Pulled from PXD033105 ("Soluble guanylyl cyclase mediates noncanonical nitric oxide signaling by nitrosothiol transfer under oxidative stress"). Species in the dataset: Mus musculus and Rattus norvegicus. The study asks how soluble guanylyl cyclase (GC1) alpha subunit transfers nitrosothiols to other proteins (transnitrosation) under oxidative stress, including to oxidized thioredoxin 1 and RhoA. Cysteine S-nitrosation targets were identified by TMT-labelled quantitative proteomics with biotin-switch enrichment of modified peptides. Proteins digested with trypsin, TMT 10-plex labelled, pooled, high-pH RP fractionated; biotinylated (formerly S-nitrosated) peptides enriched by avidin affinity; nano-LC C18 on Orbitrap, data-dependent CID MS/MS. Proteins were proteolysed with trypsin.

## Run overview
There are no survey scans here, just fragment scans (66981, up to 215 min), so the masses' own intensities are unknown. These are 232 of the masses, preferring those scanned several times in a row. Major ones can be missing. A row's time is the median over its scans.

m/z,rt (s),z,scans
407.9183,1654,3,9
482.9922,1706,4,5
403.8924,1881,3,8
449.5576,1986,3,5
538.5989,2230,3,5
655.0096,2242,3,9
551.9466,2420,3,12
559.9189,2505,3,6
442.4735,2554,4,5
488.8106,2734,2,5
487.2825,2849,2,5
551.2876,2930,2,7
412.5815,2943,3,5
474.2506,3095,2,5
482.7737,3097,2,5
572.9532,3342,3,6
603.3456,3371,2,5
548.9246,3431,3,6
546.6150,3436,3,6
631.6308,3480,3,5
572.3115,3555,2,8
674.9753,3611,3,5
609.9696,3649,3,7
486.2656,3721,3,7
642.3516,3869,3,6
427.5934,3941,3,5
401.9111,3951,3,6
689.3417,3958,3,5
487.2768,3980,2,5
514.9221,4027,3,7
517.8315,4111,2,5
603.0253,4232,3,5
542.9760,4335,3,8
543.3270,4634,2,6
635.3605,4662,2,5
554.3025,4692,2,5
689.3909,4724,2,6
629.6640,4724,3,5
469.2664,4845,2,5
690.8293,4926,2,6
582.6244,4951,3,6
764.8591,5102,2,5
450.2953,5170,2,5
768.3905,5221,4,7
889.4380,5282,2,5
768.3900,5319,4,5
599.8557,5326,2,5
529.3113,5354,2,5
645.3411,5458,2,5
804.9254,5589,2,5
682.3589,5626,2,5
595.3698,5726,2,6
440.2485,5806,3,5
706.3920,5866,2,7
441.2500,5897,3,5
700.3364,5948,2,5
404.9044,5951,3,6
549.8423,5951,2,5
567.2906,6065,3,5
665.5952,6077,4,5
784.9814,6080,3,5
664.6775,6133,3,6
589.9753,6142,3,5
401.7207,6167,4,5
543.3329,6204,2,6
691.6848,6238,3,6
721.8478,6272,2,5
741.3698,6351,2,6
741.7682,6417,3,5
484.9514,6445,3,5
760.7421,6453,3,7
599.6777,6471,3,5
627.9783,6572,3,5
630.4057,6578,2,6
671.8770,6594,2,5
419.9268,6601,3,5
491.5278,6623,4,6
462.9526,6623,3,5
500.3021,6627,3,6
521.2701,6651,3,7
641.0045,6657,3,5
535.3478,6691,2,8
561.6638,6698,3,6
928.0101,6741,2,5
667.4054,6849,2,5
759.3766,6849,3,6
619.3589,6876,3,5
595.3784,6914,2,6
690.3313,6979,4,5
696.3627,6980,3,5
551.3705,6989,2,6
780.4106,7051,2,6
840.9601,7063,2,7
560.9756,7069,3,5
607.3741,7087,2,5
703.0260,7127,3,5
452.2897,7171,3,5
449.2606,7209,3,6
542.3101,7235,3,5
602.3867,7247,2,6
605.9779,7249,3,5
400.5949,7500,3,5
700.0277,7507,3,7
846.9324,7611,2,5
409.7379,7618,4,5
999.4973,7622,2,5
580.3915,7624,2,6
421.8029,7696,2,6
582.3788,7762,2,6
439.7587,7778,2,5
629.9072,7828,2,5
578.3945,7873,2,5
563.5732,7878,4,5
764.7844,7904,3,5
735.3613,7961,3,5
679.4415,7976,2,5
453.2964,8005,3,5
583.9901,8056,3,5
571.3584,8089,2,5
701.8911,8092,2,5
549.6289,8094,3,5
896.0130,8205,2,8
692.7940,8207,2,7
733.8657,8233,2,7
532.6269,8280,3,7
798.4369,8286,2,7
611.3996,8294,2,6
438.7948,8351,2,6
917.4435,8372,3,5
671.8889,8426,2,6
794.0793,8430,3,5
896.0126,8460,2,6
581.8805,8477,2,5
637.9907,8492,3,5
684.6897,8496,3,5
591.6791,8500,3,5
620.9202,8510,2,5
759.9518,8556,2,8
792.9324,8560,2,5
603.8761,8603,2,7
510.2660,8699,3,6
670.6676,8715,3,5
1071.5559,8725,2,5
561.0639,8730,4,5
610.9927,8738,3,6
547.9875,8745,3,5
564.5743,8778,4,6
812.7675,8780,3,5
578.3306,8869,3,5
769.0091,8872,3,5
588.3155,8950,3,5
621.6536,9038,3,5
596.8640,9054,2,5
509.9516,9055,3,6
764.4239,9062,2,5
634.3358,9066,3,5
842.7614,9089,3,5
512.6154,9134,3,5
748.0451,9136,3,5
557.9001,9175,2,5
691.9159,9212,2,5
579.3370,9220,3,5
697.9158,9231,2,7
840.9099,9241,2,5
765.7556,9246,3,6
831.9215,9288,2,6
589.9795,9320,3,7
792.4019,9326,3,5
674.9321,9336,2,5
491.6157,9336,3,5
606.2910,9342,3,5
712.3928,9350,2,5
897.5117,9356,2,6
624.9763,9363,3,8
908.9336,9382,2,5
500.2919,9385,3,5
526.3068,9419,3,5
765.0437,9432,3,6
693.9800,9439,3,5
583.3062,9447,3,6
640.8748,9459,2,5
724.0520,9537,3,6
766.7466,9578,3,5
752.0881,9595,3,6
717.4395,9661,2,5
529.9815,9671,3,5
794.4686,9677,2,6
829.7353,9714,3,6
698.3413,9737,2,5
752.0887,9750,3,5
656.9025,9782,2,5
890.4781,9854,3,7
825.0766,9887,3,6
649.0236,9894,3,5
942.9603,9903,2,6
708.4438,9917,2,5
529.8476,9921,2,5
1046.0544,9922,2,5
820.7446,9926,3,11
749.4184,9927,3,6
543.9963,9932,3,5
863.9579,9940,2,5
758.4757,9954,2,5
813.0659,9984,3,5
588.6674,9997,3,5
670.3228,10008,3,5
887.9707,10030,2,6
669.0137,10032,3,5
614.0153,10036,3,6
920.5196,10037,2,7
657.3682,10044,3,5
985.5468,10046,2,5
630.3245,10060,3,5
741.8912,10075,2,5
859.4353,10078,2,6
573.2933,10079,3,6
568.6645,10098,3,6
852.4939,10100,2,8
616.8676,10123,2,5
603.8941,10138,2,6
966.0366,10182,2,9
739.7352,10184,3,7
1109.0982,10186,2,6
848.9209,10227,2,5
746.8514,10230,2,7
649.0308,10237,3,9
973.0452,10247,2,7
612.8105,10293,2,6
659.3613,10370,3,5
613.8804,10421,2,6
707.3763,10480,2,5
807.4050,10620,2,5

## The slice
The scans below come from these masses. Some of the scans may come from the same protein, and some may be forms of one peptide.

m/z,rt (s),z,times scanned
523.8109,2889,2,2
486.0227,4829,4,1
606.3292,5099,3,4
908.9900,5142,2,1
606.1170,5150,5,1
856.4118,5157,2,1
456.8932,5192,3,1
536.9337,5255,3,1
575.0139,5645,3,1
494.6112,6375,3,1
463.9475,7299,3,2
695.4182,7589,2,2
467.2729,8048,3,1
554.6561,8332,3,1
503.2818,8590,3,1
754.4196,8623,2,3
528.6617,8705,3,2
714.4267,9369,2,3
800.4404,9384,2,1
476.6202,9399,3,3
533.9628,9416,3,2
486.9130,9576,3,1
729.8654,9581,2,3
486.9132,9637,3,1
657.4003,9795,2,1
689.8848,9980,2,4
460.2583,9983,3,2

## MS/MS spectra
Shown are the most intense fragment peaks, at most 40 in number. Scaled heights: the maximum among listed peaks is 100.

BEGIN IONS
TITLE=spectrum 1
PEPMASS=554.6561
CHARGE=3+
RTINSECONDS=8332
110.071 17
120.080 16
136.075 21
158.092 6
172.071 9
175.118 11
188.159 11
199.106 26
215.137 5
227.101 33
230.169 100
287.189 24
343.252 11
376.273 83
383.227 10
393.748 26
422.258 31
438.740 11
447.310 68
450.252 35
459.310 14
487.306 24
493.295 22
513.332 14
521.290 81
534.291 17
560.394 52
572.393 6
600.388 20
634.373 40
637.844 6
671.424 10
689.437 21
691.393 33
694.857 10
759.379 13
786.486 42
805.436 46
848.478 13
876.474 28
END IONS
Peak assignments:
376.273 y1 +K[TMT6plex]
447.310 y2 +A
560.394 y3 +L
689.437 y4 +E
786.486 y5 +P
393.748 y5++
287.189 b1 +[TMT6plex]-G
450.252 b2 +Y
521.290 b3 +A
634.373 b4 +I
691.393 b5 +G
805.436 b6 +N
876.474 b7 +A
671.424 y4-H2O
422.258 a2
493.295 a3
848.478 a7
172.071 int GN
199.106 int PE-CO
227.101 int PE
136.075 Y immonium
230.169 tag ion
Suggested sequence: [TMT6plex]-GYAIGNAPELAK[TMT6plex] (prob. 99%)

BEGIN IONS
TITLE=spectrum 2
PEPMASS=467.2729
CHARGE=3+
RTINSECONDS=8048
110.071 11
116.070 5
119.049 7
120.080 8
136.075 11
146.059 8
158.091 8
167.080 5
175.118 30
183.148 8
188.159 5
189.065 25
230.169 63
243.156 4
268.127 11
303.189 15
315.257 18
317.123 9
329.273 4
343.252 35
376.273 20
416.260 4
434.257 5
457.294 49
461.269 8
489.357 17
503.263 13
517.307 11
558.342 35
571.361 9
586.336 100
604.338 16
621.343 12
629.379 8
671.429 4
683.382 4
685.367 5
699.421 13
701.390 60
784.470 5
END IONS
Peak assignments:
175.118 y1 +R
416.260 y3 +LQ
517.307 y4 +T
604.338 y5 +S
701.390 y6 +P
343.252 b1 +[TMT6plex]-L
457.294 b2 +N
586.336 b3 +E
699.421 b4 +L
158.091 y1-NH3
683.382 y6-H2O
315.257 a1
558.342 a3
671.429 a4
461.269 prec-H2O+++
230.169 tag ion
Suggested sequence: [TMT6plex]-LNELPSTLQR (prob. 99%)

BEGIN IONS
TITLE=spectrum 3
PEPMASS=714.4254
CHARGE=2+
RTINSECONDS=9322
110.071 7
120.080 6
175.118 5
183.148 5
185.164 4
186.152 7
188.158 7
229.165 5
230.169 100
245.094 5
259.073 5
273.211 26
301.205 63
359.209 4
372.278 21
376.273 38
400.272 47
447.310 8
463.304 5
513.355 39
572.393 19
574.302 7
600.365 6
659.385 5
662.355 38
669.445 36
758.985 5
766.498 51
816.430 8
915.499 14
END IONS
Peak assignments:
376.273 y1 +K[TMT6plex]
572.393 y3 +PV
669.445 y4 +P
766.498 y5 +P
915.499 y6 +C[Methylthio]
301.205 b1 +[TMT6plex]-A
400.272 b2 +V
513.355 b3 +L
662.355 b4 +C[Methylthio]
273.211 a1
372.278 a2
230.169 tag ion
Suggested sequence: [TMT6plex]-AVLC[Methylthio]PPPVK[TMT6plex] (prob. 99%)

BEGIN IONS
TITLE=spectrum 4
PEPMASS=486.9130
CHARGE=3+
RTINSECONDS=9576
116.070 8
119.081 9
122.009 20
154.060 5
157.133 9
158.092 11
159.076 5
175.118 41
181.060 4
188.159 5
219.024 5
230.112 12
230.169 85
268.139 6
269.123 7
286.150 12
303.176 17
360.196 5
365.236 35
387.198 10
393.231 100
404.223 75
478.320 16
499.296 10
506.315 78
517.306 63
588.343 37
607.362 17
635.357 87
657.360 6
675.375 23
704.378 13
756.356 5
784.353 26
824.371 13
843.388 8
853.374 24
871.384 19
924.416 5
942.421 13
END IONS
Peak assignments:
175.118 y1 +R
303.176 y2 +Q
404.223 y3 +T
517.306 y4 +L
588.343 y5 +A
675.375 y6 +S
824.371 y7 +C[Methylthio]
393.231 b1 +[TMT6plex]-Y
506.315 b2 +L
635.357 b3 +E
784.353 b4 +C[Methylthio]
871.384 b5 +S
942.421 b6 +A
158.092 y1-NH3
286.150 y2-NH3
387.198 y3-NH3
499.296 y4-H2O
657.360 y6-H2O
853.374 b5-H2O
924.416 b6-H2O
365.236 a1
478.320 a2
607.362 a3
756.356 a4
843.388 a5
159.076 int SA
230.112 int TQ
230.169 tag ion
Suggested sequence: [TMT6plex]-YLEC[Methylthio]SALTQR (prob. 99%)

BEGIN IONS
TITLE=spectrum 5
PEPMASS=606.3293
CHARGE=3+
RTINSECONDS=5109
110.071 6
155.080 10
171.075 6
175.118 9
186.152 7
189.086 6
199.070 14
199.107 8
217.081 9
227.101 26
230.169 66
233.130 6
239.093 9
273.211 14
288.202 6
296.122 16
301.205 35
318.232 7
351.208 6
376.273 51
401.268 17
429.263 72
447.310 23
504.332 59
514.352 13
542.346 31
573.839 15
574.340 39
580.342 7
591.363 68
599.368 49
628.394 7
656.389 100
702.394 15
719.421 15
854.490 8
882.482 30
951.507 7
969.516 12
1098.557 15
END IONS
Peak assignments:
376.273 y1 +K[TMT6plex]
447.310 y2 +A
504.332 y3 +G
591.363 y4 +S
719.421 y5 +Q
301.205 b1 +[TMT6plex]-A
429.263 b2 +Q
542.346 b3 +I
599.368 b4 +G
656.389 b5 +G
882.482 b7 +PE
969.516 b8 +S
1098.557 b9 +E
574.340 y4-NH3
702.394 y5-NH3
351.208 y5-H2O++
951.507 b8-H2O
273.211 a1
401.268 a2
514.352 a3
628.394 a5
854.490 a7
155.080 int GP
189.086 int ES-CO
199.070 int ES-H2O
199.107 int PE-CO
217.081 int ES
227.101 int PE
230.169 tag ion
Suggested sequence: [TMT6plex]-AQIGGPESEQSGAK[TMT6plex] (prob. 99%)

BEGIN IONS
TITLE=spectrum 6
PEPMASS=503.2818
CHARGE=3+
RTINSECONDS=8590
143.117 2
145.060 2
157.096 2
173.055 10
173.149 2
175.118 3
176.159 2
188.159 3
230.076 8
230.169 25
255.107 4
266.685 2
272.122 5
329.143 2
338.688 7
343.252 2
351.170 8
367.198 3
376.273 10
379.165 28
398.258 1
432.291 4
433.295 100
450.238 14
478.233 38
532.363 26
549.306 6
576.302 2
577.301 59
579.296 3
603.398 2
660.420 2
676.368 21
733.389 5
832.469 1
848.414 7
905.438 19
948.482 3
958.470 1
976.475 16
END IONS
Peak assignments:
376.273 y1 +K[TMT6plex]
433.295 y2 +G
532.363 y3 +V
266.685 y3++
603.398 y4 +A
660.420 y5 +G
832.469 y7 +GD
379.165 b1 +[TMT6plex]-C[Methylthio]
478.233 b2 +V
577.301 b3 +V
676.368 b4 +V
733.389 b5 +G
848.414 b6 +D
905.438 b7 +G
976.475 b8 +A
958.470 b8-H2O
351.170 a1
450.238 a2
549.306 a3
948.482 a8
145.060 int GD-CO
157.096 int VG
173.055 int GD
230.076 int GDG
272.122 int VGD
329.143 int VGDG
230.169 tag ion
Suggested sequence: [TMT6plex]-C[Methylthio]VVVGDGAVGK[TMT6plex] (prob. 99%)

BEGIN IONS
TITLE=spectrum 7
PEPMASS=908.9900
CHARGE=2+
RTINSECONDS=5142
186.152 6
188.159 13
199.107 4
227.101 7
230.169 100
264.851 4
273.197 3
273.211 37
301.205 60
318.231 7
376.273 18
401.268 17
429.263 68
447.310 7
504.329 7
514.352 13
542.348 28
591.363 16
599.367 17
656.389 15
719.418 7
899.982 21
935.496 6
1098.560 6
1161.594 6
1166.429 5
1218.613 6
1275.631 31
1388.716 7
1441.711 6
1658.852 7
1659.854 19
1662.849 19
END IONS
The same neutral mass as scan 5, at another charge. Recurring here: scan 5's b4, b5, b9, y1, y2, y3, y4 and y5.
Peak assignments:
376.273 y1 +K[TMT6plex]
447.310 y2 +A
504.329 y3 +G
591.363 y4 +S
719.418 y5 +Q
935.496 y7 +SE
1161.594 y9 +PE
1218.613 y10 +G
1275.631 y11 +G
1388.716 y12 +I
301.205 b1 +[TMT6plex]-A
429.263 b2 +Q
542.348 b3 +I
599.367 b4 +G
656.389 b5 +G
1098.560 b9
1441.711 b13
273.211 a1
401.268 a2
514.352 a3
899.982 prec-H2O++
199.107 int PE-CO
227.101 int PE
230.169 tag ion
Suggested sequence: [TMT6plex]-AQIGGPESEQSGAK[TMT6plex] (prob. 99%)

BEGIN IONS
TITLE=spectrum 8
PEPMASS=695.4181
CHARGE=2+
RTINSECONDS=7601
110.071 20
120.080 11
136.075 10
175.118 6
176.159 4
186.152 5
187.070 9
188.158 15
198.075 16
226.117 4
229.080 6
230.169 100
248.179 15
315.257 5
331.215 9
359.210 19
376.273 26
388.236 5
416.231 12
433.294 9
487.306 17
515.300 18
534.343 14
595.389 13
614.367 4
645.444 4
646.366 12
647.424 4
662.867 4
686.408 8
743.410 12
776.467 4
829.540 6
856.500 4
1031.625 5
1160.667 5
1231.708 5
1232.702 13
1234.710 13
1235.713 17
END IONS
Peak assignments:
376.273 y1 +K[TMT6plex]
433.294 y2 +G
534.343 y3 +T
647.424 y4 +I
776.467 y5 +E
1031.625 y8 +GVV
359.210 b1 +[TMT6plex]-E
416.231 b2 +G
515.300 b3 +V
614.367 b4 +V
743.410 b5 +E
856.500 b6 +I
331.215 a1
388.236 a2
487.306 a3
686.408 prec-H2O++
230.169 tag ion
Suggested sequence: [TMT6plex]-EGVVEITGK[TMT6plex] (prob. 99%)

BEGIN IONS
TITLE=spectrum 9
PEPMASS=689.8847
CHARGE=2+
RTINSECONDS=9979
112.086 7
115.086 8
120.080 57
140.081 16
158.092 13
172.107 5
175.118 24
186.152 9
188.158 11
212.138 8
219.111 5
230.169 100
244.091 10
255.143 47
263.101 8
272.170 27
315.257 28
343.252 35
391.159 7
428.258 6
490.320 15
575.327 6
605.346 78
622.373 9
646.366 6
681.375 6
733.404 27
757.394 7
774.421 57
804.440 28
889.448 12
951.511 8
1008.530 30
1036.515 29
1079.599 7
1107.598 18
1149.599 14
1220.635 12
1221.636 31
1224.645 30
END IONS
Peak assignments:
175.118 y1 +R
272.170 y2 +P
428.258 y4 +GV
575.327 y5 +F
646.366 y6 +A
774.421 y7 +Q
889.448 y8 +D
1036.515 y9 +F
343.252 b1 +[TMT6plex]-L
490.320 b2 +F
605.346 b3 +D
733.404 b4 +Q
804.440 b5 +A
951.511 b6 +F
1008.530 b7 +G
1107.598 b8 +V
158.092 y1-NH3
255.143 y2-NH3
757.394 y7-NH3
315.257 a1
1079.599 a8
681.375 prec-NH3++
219.111 int AF
244.091 int DQ
263.101 int FD
391.159 int FDQ
112.086 R-NH3 immonium
120.080 F immonium
230.169 tag ion
Suggested sequence: [TMT6plex]-LFDQAFGVPR (prob. 99%)

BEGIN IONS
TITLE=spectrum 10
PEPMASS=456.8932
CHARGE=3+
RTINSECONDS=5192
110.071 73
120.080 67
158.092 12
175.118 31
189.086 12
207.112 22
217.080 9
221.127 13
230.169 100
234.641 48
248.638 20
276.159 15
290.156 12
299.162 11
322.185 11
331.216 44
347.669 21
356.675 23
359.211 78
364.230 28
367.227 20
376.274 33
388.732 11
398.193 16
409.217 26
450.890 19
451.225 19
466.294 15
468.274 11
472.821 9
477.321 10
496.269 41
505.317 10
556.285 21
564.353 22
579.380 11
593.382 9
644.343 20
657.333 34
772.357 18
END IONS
Peak assignments:
175.118 y1 +R
322.185 y2 +F
409.217 y3 +S
556.285 y4 +F
657.333 y5 +T
772.357 y6 +D
359.211 b1 +[TMT6plex]-E
496.269 b2 +H
248.638 b2++
299.162 b3++ +T
356.675 b4++ +D
158.092 y1-NH3
290.156 b3-H2O++
347.669 b4-H2O++
398.193 b5-H2O++
331.216 a1
468.274 a2
450.890 prec-H2O+++
189.086 int TD-CO
217.080 int TD
110.071 H immonium
120.080 F immonium
230.169 tag ion
451.225 prec-H2O+++ isotope
Suggested sequence: [TMT6plex]-EHTDTFSFR (prob. 99%)

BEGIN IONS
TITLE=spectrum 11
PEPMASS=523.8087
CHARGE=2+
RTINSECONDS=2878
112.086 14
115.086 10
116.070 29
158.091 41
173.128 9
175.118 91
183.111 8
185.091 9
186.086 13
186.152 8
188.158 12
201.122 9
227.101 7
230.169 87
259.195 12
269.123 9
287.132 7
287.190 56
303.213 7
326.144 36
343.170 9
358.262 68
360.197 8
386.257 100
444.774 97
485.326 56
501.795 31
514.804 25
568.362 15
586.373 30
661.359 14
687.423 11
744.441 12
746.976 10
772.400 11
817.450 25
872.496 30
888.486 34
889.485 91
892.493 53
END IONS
Peak assignments:
175.118 y1 +R
360.197 y3 +GQ
661.359 y6 +VTT
287.190 b1 +[TMT6plex]-G
386.257 b2 +V
485.326 b3 +V
586.373 b4 +T
687.423 b5 +T
744.441 b6 +G
872.496 b7 +Q
158.091 y1-NH3
343.170 y3-NH3
568.362 b4-H2O
259.195 a1
358.262 a2
514.804 prec-H2O++
173.128 int VT-CO
183.111 int VT-H2O
186.086 int GQ
201.122 int VT
269.123 int TGQ-H2O
287.132 int TGQ
112.086 R-NH3 immonium
230.169 tag ion
Suggested sequence: [TMT6plex]-GVVTTGQR (prob. 99%)

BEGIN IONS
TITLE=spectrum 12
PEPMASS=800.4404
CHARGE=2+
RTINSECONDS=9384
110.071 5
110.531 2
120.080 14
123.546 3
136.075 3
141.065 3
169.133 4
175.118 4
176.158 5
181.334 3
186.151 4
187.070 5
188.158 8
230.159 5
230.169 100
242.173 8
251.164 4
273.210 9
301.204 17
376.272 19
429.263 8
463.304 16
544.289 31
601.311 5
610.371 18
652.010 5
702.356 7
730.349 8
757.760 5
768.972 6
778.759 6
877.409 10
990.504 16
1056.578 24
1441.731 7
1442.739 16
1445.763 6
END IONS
Peak assignments:
376.272 y1 +K[TMT6plex]
463.304 y2 +S
610.371 y3 +F
1056.578 y7
301.204 b1 +[TMT6plex]-A
429.263 b2 +Q
544.289 b3 +D
601.311 b4 +G
730.349 b5 +E
877.409 b6 +F
990.504 b7 +I
273.210 a1
702.356 a5
187.070 int GE
120.080 F immonium
230.169 tag ion
Suggested sequence: [TMT6plex]-AQDGEFIFSK[TMT6plex] (prob. 99%)

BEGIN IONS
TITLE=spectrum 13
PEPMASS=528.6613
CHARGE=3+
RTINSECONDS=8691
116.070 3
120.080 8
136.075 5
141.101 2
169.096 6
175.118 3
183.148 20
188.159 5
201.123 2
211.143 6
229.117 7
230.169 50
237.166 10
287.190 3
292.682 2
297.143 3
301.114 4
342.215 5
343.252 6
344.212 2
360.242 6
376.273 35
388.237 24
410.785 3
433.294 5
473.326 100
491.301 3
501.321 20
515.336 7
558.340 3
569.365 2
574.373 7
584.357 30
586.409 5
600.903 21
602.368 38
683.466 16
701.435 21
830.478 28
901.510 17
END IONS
Peak assignments:
376.273 y1 +K[TMT6plex]
473.326 y2 +P
237.166 y2++
586.409 y3 +L
683.466 y4 +P
287.190 b1 +[TMT6plex]-G
388.237 b2 +T
501.321 b3 +L
602.368 b4 +T
701.435 b5 +V
830.478 b6 +E
901.510 b7 +A
584.357 b4-H2O
360.242 a2
574.373 a4
141.101 int AP-CO
169.096 int AP
183.148 int PL-CO
201.123 int TV
211.143 int PL
229.117 int VE
230.169 tag ion
Suggested sequence: [TMT6plex]-GTLTVEAPLPK[TMT6plex] (prob. 99%)

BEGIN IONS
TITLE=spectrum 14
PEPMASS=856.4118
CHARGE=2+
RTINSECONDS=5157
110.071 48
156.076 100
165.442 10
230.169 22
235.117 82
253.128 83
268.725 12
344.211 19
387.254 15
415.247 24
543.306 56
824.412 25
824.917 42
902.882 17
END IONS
Peak assignments:
156.076 y1 +H
253.128 y2 +P
344.211 b1 +[TMT6plex]-N
415.247 b2 +A
543.306 b3 +Q
235.117 y2-H2O
387.254 a2
824.412 prec-CH4SO++
110.071 H immonium
230.169 tag ion
824.917 prec-CH4SO++ isotope
Suggested sequence: [TMT6plex]-NAQLNM[Oxidation]EQDVAPH (prob. 90%)

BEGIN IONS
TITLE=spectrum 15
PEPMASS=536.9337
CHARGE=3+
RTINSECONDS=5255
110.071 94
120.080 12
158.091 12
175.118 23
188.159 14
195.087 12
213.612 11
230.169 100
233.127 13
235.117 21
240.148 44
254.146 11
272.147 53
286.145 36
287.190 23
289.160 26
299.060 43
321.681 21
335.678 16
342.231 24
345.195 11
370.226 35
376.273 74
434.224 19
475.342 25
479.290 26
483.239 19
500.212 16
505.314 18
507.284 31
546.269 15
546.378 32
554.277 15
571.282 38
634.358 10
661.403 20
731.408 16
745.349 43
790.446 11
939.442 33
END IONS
Peak assignments:
376.273 y1 +K[TMT6plex]
475.342 y2 +V
546.378 y3 +A
661.403 y4 +D
790.446 y5 +E
939.442 y6 +C[Methylthio]
287.190 b1 +[TMT6plex]-G
434.224 b2 +M[Oxidation]
571.282 b3 +H
286.145 b3++
335.678 b4++ +V
370.226 b2-CH4SO
507.284 b3-CH4SO
110.071 H immonium
230.169 tag ion
Suggested sequence: [TMT6plex]-GM[Oxidation]HVC[Methylthio]EDAVK[TMT6plex] (prob. 99%)

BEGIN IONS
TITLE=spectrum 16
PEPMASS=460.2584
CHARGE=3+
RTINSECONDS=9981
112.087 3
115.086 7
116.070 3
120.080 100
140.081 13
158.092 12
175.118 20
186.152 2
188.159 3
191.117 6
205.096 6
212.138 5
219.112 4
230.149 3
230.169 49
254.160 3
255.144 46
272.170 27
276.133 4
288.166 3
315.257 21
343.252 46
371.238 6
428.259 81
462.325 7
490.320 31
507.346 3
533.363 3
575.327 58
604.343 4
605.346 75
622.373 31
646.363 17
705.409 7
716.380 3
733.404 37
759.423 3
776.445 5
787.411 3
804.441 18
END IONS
Same neutral mass as scan 9, at another charge and at about the same time. The peaks in common include that scan's b3, b4, b5, y1, y2, y4, y5 and y6.
Peak assignments:
175.118 y1 +R
272.170 y2 +P
371.238 y3 +V
428.259 y4 +G
575.327 y5 +F
288.166 y5++
646.363 y6 +A
343.252 b1 +[TMT6plex]-L
490.320 b2 +F
605.346 b3 +D
733.404 b4 +Q
804.441 b5 +A
158.092 y1-NH3
254.160 y2-H2O
255.144 y2-NH3
716.380 b4-NH3
787.411 b5-NH3
315.257 a1
462.325 a2
705.409 a4
776.445 a5
191.117 int AF-CO
205.096 int FG
219.112 int AF
276.133 int AFG
112.087 R-NH3 immonium
120.080 F immonium
230.169 tag ion
Suggested sequence: [TMT6plex]-LFDQAFGVPR (prob. 99%)

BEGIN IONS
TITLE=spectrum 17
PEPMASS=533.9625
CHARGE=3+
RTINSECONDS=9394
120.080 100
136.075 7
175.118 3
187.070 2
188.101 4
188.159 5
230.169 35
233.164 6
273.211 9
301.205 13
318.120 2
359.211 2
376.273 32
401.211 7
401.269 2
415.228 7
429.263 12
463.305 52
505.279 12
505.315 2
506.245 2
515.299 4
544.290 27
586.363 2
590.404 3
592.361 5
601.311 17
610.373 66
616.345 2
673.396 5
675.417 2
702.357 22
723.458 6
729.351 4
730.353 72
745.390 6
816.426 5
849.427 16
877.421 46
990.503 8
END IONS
Same neutral mass as scan 12, at another charge and at about the same time. Recurring here: that scan's b3, b4, b5, b6, b7, y1, y2 and y3.
Peak assignments:
376.273 y1 +K[TMT6plex]
463.305 y2 +S
610.373 y3 +F
723.458 y4 +I
301.205 b1 +[TMT6plex]-A
429.263 b2 +Q
544.290 b3 +D
601.311 b4 +G
730.353 b5 +E
877.421 b6 +F
990.503 b7 +I
592.361 y3-H2O
273.211 a1
401.269 a2
702.357 a5
849.427 a6
187.070 int GE
120.080 F immonium
230.169 tag ion
Suggested sequence: [TMT6plex]-AQDGEFIFSK[TMT6plex] (prob. 99%)

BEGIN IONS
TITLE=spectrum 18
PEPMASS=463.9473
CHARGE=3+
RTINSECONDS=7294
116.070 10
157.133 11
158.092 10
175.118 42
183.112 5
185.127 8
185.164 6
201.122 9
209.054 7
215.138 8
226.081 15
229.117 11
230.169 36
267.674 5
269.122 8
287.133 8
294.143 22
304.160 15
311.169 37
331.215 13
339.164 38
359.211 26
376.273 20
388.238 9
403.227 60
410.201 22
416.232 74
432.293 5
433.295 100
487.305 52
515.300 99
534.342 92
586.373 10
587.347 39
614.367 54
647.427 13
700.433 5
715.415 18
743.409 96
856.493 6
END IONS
Same neutral mass as scan 8, in a different charge state, but 5 min earlier. Recurring here: that scan's b3, b4, b5, b6, y1, y2, y3 and y4.
Peak assignments:
376.273 y1 +K[TMT6plex]
433.295 y2 +G
534.342 y3 +T
267.674 y3++
647.427 y4 +I
359.211 b1 +[TMT6plex]-E
416.232 b2 +G
515.300 b3 +V
614.367 b4 +V
743.409 b5 +E
856.493 b6 +I
331.215 a1
388.238 a2
487.305 a3
586.373 a4
715.415 a5
201.122 int VE-CO
215.138 int IT
229.117 int VE
230.169 tag ion
Suggested sequence: [TMT6plex]-EGVVEITGK[TMT6plex] (prob. 99%)

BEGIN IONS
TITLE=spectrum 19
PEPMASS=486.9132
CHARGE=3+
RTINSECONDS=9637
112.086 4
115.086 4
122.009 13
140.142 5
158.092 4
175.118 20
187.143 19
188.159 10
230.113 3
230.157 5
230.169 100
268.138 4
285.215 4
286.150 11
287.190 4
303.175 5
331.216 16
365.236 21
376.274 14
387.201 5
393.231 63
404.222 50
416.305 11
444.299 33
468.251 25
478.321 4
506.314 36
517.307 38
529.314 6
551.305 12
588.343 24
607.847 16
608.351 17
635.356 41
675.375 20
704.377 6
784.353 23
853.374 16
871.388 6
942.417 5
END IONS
The same precursor as scan 4. Shared peaks include that scan's b5, b6, y1, y2, y3, y4, y5 and y6.
Peak assignments:
175.118 y1 +R
303.175 y2 +Q
404.222 y3 +T
517.307 y4 +L
588.343 y5 +A
675.375 y6 +S
393.231 b1 +[TMT6plex]-Y
506.314 b2 +L
635.356 b3 +E
784.353 b4 +C[Methylthio]
871.388 b5 +S
942.417 b6 +A
158.092 y1-NH3
286.150 y2-NH3
853.374 b5-H2O
365.236 a1
478.321 a2
230.113 int TQ
112.086 R-NH3 immonium
230.169 tag ion
Suggested sequence: [TMT6plex]-YLEC[Methylthio]SALTQR (prob. 99%)

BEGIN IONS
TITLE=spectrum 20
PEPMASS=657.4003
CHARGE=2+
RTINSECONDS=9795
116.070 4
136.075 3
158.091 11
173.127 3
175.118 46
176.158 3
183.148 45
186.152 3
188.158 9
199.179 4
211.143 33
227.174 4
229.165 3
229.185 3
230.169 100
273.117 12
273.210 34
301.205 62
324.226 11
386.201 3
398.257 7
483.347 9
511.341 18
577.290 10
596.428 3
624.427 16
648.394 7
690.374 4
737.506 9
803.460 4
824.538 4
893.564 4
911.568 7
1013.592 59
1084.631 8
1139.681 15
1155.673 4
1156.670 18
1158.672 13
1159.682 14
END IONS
Peak assignments:
175.118 y1 +R
577.290 y5
690.374 y6 +L
803.460 y7 +L
1013.592 y9 +PI
301.205 b1 +[TMT6plex]-A
398.257 b2 +P
511.341 b3 +I
624.427 b4 +L
737.506 b5 +L
824.538 b6 +S
911.568 b7 +S
1139.681 b9 +LD
158.091 y1-NH3
273.117 y2-NH3
386.201 y3-NH3
893.564 b7-H2O
273.210 a1
483.347 a3
596.428 a4
648.394 prec-H2O++
183.148 int PI-CO
199.179 int IL-CO
211.143 int PI
227.174 int IL
324.226 int PIL
230.169 tag ion
Suggested sequence: [TMT6plex]-APILLSSLDR (prob. 99%)

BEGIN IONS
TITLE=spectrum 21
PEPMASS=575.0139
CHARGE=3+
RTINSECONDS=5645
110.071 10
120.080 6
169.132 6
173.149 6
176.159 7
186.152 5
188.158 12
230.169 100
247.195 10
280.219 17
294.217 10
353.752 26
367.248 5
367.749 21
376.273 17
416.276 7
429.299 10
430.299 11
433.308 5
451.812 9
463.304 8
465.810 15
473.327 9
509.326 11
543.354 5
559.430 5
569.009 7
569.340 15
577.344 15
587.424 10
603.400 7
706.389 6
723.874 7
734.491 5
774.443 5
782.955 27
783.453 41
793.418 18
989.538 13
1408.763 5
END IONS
Peak assignments:
376.273 y1 +K[TMT6plex]
463.304 y2 +S
577.344 y3 +N
706.389 y4 +E
793.418 y5 +S
989.538 y7 +PV
587.424 b1 +[TMT6plex]-K[TMT6plex]
294.217 b1++
734.491 b2 +F
367.749 b2++
416.276 b3++ +P
465.810 b4++ +V
509.326 b5++ +S
559.430 a1
569.009 prec-H2O+++
569.340 prec-NH3+++
120.080 F immonium
230.169 tag ion
Suggested sequence: [TMT6plex]-K[TMT6plex]FPVSENSK[TMT6plex] (prob. 99%)

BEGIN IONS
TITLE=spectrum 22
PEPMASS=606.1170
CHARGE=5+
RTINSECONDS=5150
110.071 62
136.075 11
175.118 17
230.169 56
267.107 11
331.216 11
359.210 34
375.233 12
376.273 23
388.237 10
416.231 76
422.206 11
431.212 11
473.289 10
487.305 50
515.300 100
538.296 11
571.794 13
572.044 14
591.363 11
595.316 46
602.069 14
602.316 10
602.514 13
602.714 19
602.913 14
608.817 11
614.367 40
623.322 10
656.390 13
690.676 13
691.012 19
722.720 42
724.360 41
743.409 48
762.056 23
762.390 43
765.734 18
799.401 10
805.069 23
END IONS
Relative to scan 8, the neutral mass is about 1636.73 Da heavier. Recurring here: scan 8's b1, b2, b3, b4 and b5.
Peak assignments:
175.118 y1 +R
375.233 y3 +IS
538.296 y4 +Y
595.316 y5 +G
431.212 y7++ +EH
690.676 y15+++
724.360 y16+++ +T
762.056 y17+++ +I
805.069 y18+++ +E
359.210 b1 +[TMT6plex]-E
416.231 b2 +G
515.300 b3 +V
614.367 b4 +V
743.409 b5 +E
722.720 b15+++
765.734 b16+++ +E
422.206 y7-H2O++
331.216 a1
388.237 a2
487.305 a3
602.514 prec-H2O^5
602.714 prec-NH3^5
267.107 int HE
110.071 H immonium
136.075 Y immonium
230.169 tag ion
602.913 prec-NH3^5 isotope
691.012 y15+++ isotope
762.390 y17+++ isotope
Suggested sequence: [TMT6plex]-EGVVEITGK[TMT6plex]HEERQDEHGYISR (prob. 99%)

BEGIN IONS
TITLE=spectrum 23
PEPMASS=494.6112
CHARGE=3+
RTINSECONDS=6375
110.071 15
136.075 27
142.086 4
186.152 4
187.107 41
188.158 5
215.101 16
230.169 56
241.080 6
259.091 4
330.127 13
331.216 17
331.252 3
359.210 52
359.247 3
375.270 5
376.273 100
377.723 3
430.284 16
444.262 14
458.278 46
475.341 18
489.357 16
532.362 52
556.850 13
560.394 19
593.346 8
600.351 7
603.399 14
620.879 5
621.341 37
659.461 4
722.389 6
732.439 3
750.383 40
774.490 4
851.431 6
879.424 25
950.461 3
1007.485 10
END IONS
Peak assignments:
376.273 y1 +K[TMT6plex]
475.341 y2 +V
532.362 y3 +G
603.399 y4 +A
732.439 y5 +E
359.210 b1 +[TMT6plex]-E
458.278 b2 +V
621.341 b3 +Y
750.383 b4 +E
879.424 b5 +E
950.461 b6 +A
1007.485 b7 +G
359.247 y1-NH3
331.216 a1
430.284 a2
593.346 a3
722.389 a4
851.431 a5
241.080 int EE-H2O
259.091 int EE
330.127 int EEA
136.075 Y immonium
230.169 tag ion
Suggested sequence: [TMT6plex]-EVYEEAGVK[TMT6plex] (prob. 99%)

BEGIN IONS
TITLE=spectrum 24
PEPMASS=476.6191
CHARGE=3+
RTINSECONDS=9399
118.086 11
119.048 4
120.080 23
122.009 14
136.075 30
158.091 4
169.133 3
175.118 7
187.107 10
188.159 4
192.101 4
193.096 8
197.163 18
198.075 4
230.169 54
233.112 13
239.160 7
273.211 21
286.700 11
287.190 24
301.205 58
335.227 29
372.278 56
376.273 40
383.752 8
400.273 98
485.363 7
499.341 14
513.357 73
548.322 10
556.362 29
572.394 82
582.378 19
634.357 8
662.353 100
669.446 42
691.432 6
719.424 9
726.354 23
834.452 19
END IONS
The same neutral mass as scan 3, in a different charge state. Shared peaks include that scan's b1, b2, b3, b4, y1, y3 and y4.
Peak assignments:
376.273 y1 +K[TMT6plex]
572.394 y3 +PV
286.700 y3++
669.446 y4 +P
335.227 y4++
383.752 y5++ +P
301.205 b1 +[TMT6plex]-A
400.273 b2 +V
513.357 b3 +L
662.353 b4 +C[Methylthio]
273.211 a1
372.278 a2
485.363 a3
634.357 a4
230.169 tag ion
Suggested sequence: [TMT6plex]-AVLC[Methylthio]PPPVK[TMT6plex] (prob. 99%)

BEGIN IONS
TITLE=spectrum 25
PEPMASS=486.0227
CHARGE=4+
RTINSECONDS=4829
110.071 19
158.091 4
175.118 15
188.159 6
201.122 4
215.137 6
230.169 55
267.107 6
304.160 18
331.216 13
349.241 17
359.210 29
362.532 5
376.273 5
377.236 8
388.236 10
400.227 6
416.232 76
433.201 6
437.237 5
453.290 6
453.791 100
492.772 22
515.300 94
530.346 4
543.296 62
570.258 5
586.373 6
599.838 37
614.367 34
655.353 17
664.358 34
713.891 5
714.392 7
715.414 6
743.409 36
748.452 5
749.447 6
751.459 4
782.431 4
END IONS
Compared with scan 8, this peptide measures about 551.24 Da heavier. Shared peaks include scan 8's b1, b2, b3, b4 and b5.
Peak assignments:
175.118 y1 +R
304.160 y2 +E
433.201 y3 +E
570.258 y4 +H
492.772 y6++ +GK[TMT6plex]
543.296 y7++ +T
362.532 y7+++
599.838 y8++ +I
400.227 y8+++
664.358 y9++ +E
713.891 y10++ +V
359.210 b1 +[TMT6plex]-E
416.232 b2 +G
515.300 b3 +V
614.367 b4 +V
743.409 b5 +E
158.091 y1-NH3
655.353 y9-H2O++
331.216 a1
388.236 a2
586.373 a4
715.414 a5
215.137 int IT
267.107 int HE
110.071 H immonium
230.169 tag ion
714.392 y10++ isotope
Suggested sequence: [TMT6plex]-EGVVEITGK[TMT6plex]HEER (prob. 99%)

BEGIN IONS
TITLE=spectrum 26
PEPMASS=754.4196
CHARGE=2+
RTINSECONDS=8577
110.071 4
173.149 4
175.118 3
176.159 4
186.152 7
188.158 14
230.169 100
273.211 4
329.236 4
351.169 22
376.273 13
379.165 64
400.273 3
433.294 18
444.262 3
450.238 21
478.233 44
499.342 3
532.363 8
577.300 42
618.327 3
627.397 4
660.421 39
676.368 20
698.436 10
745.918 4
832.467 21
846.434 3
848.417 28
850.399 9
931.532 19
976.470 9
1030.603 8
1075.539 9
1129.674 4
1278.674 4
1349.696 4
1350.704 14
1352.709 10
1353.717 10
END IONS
The same neutral mass as scan 6, at another charge and at about the same time. The peaks in common include scan 6's b4, b6, b8, y1, y2, y3, y5 and y7.
Peak assignments:
376.273 y1 +K[TMT6plex]
433.294 y2 +G
532.363 y3 +V
660.421 y5 +GA
832.467 y7 +GD
931.532 y8 +V
1030.603 y9 +V
1129.674 y10 +V
379.165 b1 +[TMT6plex]-C[Methylthio]
478.233 b2 +V
577.300 b3 +V
676.368 b4 +V
848.417 b6 +GD
976.470 b8 +GA
1075.539 b9 +V
351.169 a1
450.238 a2
230.169 tag ion
Suggested sequence: [TMT6plex]-C[Methylthio]VVVGDGAVGK[TMT6plex] (prob. 99%)

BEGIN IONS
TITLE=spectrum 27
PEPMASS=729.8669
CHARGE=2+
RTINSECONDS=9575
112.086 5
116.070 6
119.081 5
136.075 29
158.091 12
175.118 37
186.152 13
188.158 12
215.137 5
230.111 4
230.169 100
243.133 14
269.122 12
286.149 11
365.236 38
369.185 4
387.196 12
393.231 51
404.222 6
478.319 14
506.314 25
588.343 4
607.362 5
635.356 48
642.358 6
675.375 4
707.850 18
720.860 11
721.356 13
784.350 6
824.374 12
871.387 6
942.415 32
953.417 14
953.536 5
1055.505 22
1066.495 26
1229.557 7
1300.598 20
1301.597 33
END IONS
The same neutral mass as scan 19, in a different charge state. Shared peaks include scan 19's b3, b4, b5, b6, y1, y3, y5 and y6.
Peak assignments:
175.118 y1 +R
404.222 y3 +TQ
588.343 y5 +AL
675.375 y6 +S
824.374 y7 +C[Methylthio]
953.417 y8 +E
1066.495 y9 +L
393.231 b1 +[TMT6plex]-Y
506.314 b2 +L
635.356 b3 +E
784.350 b4 +C[Methylthio]
871.387 b5 +S
942.415 b6 +A
1055.505 b7 +L
158.091 y1-NH3
286.149 y2-NH3
387.196 y3-NH3
365.236 a1
478.319 a2
607.362 a3
720.860 prec-H2O++
721.356 prec-NH3++
215.137 int LT
230.111 int TQ
243.133 int LE
112.086 R-NH3 immonium
136.075 Y immonium
230.169 tag ion
Suggested sequence: [TMT6plex]-YLEC[Methylthio]SALTQR (prob. 99%)

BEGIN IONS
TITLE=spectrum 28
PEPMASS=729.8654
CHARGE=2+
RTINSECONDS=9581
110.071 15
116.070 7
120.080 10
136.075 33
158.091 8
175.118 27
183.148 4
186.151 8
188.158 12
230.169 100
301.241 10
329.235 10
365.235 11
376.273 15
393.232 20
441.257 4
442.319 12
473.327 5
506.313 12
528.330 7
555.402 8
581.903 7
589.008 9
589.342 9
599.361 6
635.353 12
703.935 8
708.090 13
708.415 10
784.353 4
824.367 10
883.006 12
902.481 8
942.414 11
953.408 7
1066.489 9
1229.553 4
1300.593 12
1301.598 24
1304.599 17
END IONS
The same neutral mass as scan 4, in a different charge state and at about the same time. Shared peaks include scan 4's b1, b2, b3, b4, b6, y1 and y7.
Peak assignments:
175.118 y1 +R
824.367 y7
953.408 y8 +E
1066.489 y9 +L
393.232 b1 +[TMT6plex]-Y
506.313 b2 +L
635.353 b3 +E
784.353 b4 +C[Methylthio]
942.414 b6 +SA
158.091 y1-NH3
365.235 a1
136.075 Y immonium
230.169 tag ion
Suggested sequence: [TMT6plex]-YLEC[Methylthio]SALTQR (prob. 99%)

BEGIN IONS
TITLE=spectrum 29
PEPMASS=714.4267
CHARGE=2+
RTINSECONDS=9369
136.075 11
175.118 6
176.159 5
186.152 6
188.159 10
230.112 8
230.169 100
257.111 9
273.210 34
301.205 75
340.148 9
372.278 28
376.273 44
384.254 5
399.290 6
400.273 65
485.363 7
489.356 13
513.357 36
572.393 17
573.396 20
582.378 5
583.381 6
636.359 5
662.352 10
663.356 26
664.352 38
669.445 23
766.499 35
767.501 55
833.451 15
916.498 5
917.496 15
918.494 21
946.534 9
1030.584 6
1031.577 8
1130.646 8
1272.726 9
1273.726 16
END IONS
Same precursor as scan 3. Shared peaks include scan 3's b1, b2, b3, b4, y1, y3, y4 and y5.
Peak assignments:
376.273 y1 +K[TMT6plex]
572.393 y3 +PV
669.445 y4 +P
766.499 y5 +P
301.205 b1 +[TMT6plex]-A
400.273 b2 +V
513.357 b3 +L
662.352 b4 +C[Methylthio]
273.210 a1
372.278 a2
485.363 a3
230.169 tag ion
Suggested sequence: [TMT6plex]-AVLC[Methylthio]PPPVK[TMT6plex] (prob. 99%)

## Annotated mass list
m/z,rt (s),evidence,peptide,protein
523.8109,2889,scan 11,[TMT6plex]-GVVTTGQR,Ptgfrn
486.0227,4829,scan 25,[TMT6plex]-EGVVEITGK[TMT6plex]HEER,Hspb1
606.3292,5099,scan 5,[TMT6plex]-AQIGGPESEQSGAK[TMT6plex],Hspb1
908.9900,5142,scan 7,[TMT6plex]-AQIGGPESEQSGAK[TMT6plex],Hspb1
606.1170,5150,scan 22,[TMT6plex]-EGVVEITGK[TMT6plex]HEERQDEHGYISR,Hspb1
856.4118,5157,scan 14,[TMT6plex]-NAQLNM[Oxidation]EQDVAPH,Nampt
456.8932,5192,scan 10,[TMT6plex]-EHTDTFSFR,Ptgfrn
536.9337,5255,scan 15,[TMT6plex]-GM[Oxidation]HVC[Methylthio]EDAVK[TMT6plex],Numbl
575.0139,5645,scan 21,[TMT6plex]-K[TMT6plex]FPVSENSK[TMT6plex],Nampt
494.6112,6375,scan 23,[TMT6plex]-EVYEEAGVK[TMT6plex],Nudt4 (or a close relative)
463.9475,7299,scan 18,[TMT6plex]-EGVVEITGK[TMT6plex],Hspb1
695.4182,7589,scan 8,[TMT6plex]-EGVVEITGK[TMT6plex],Hspb1
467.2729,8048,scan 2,[TMT6plex]-LNELPSTLQR,Numbl
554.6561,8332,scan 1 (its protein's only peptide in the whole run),[TMT6plex]-GYAIGNAPELAK[TMT6plex],Bap1 (rests on one peptide)
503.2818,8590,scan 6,[TMT6plex]-C[Methylthio]VVVGDGAVGK[TMT6plex],Rac1 (or a close relative)
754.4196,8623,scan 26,[TMT6plex]-C[Methylthio]VVVGDGAVGK[TMT6plex],Rac1 (or a close relative)
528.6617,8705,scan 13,[TMT6plex]-GTLTVEAPLPK[TMT6plex],Hspb1
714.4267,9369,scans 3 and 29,[TMT6plex]-AVLC[Methylthio]PPPVK[TMT6plex],Rac1 (or a close relative)
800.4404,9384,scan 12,[TMT6plex]-AQDGEFIFSK[TMT6plex],Ptgfrn
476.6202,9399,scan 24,[TMT6plex]-AVLC[Methylthio]PPPVK[TMT6plex],Rac1 (or a close relative)
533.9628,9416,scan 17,[TMT6plex]-AQDGEFIFSK[TMT6plex],Ptgfrn
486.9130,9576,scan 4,[TMT6plex]-YLEC[Methylthio]SALTQR,Rac1 (or a close relative)
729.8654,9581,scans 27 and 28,[TMT6plex]-YLEC[Methylthio]SALTQR,Rac1 (or a close relative)
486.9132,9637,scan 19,[TMT6plex]-YLEC[Methylthio]SALTQR,Rac1 (or a close relative)
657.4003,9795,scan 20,[TMT6plex]-APILLSSLDR,Ptgfrn
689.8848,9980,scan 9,[TMT6plex]-LFDQAFGVPR,Hspb1
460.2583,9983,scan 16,[TMT6plex]-LFDQAFGVPR,Hspb1

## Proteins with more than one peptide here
- Scans 2 and 15: 2 peptides of Numb-like protein (Numbl, A1L1I3, Rattus norvegicus). These scans cover residues 95-104 and 327-336 of its 614 residues.
- Scans 3, 4, 6, 19, 24, 26, 27, 28 and 29: 3 peptides of Ras-related C3 botulinum toxin substrate 1 (Rac1, Q6RUV5, Rattus norvegicus). These scans cover residues 6-16, 154-163 and 175-183 of its 192 residues. Each could also come from a close relative.
- Scans 5, 7, 8, 9, 13, 16, 18, 22 and 25: 6 peptides of Heat shock protein beta-1 (Hspb1, P42930, Rattus norvegicus). These scans cover residues 29-38, 119-140, 165-175 and 193-206 of its 206 residues.
- Scans 10, 11, 12, 17 and 20: 4 peptides of Prostaglandin F2 receptor negative regulator (Ptgfrn, Q62786, Rattus norvegicus). These scans cover residues 483-501, 742-751 and 753-760 of its 879 residues.
- Scans 14 and 21: 2 peptides of Nicotinamide phosphoribosyltransferase (Nampt, Q80Z29, Rattus norvegicus). These scans cover residues 331-339 and 479-491 of its 491 residues.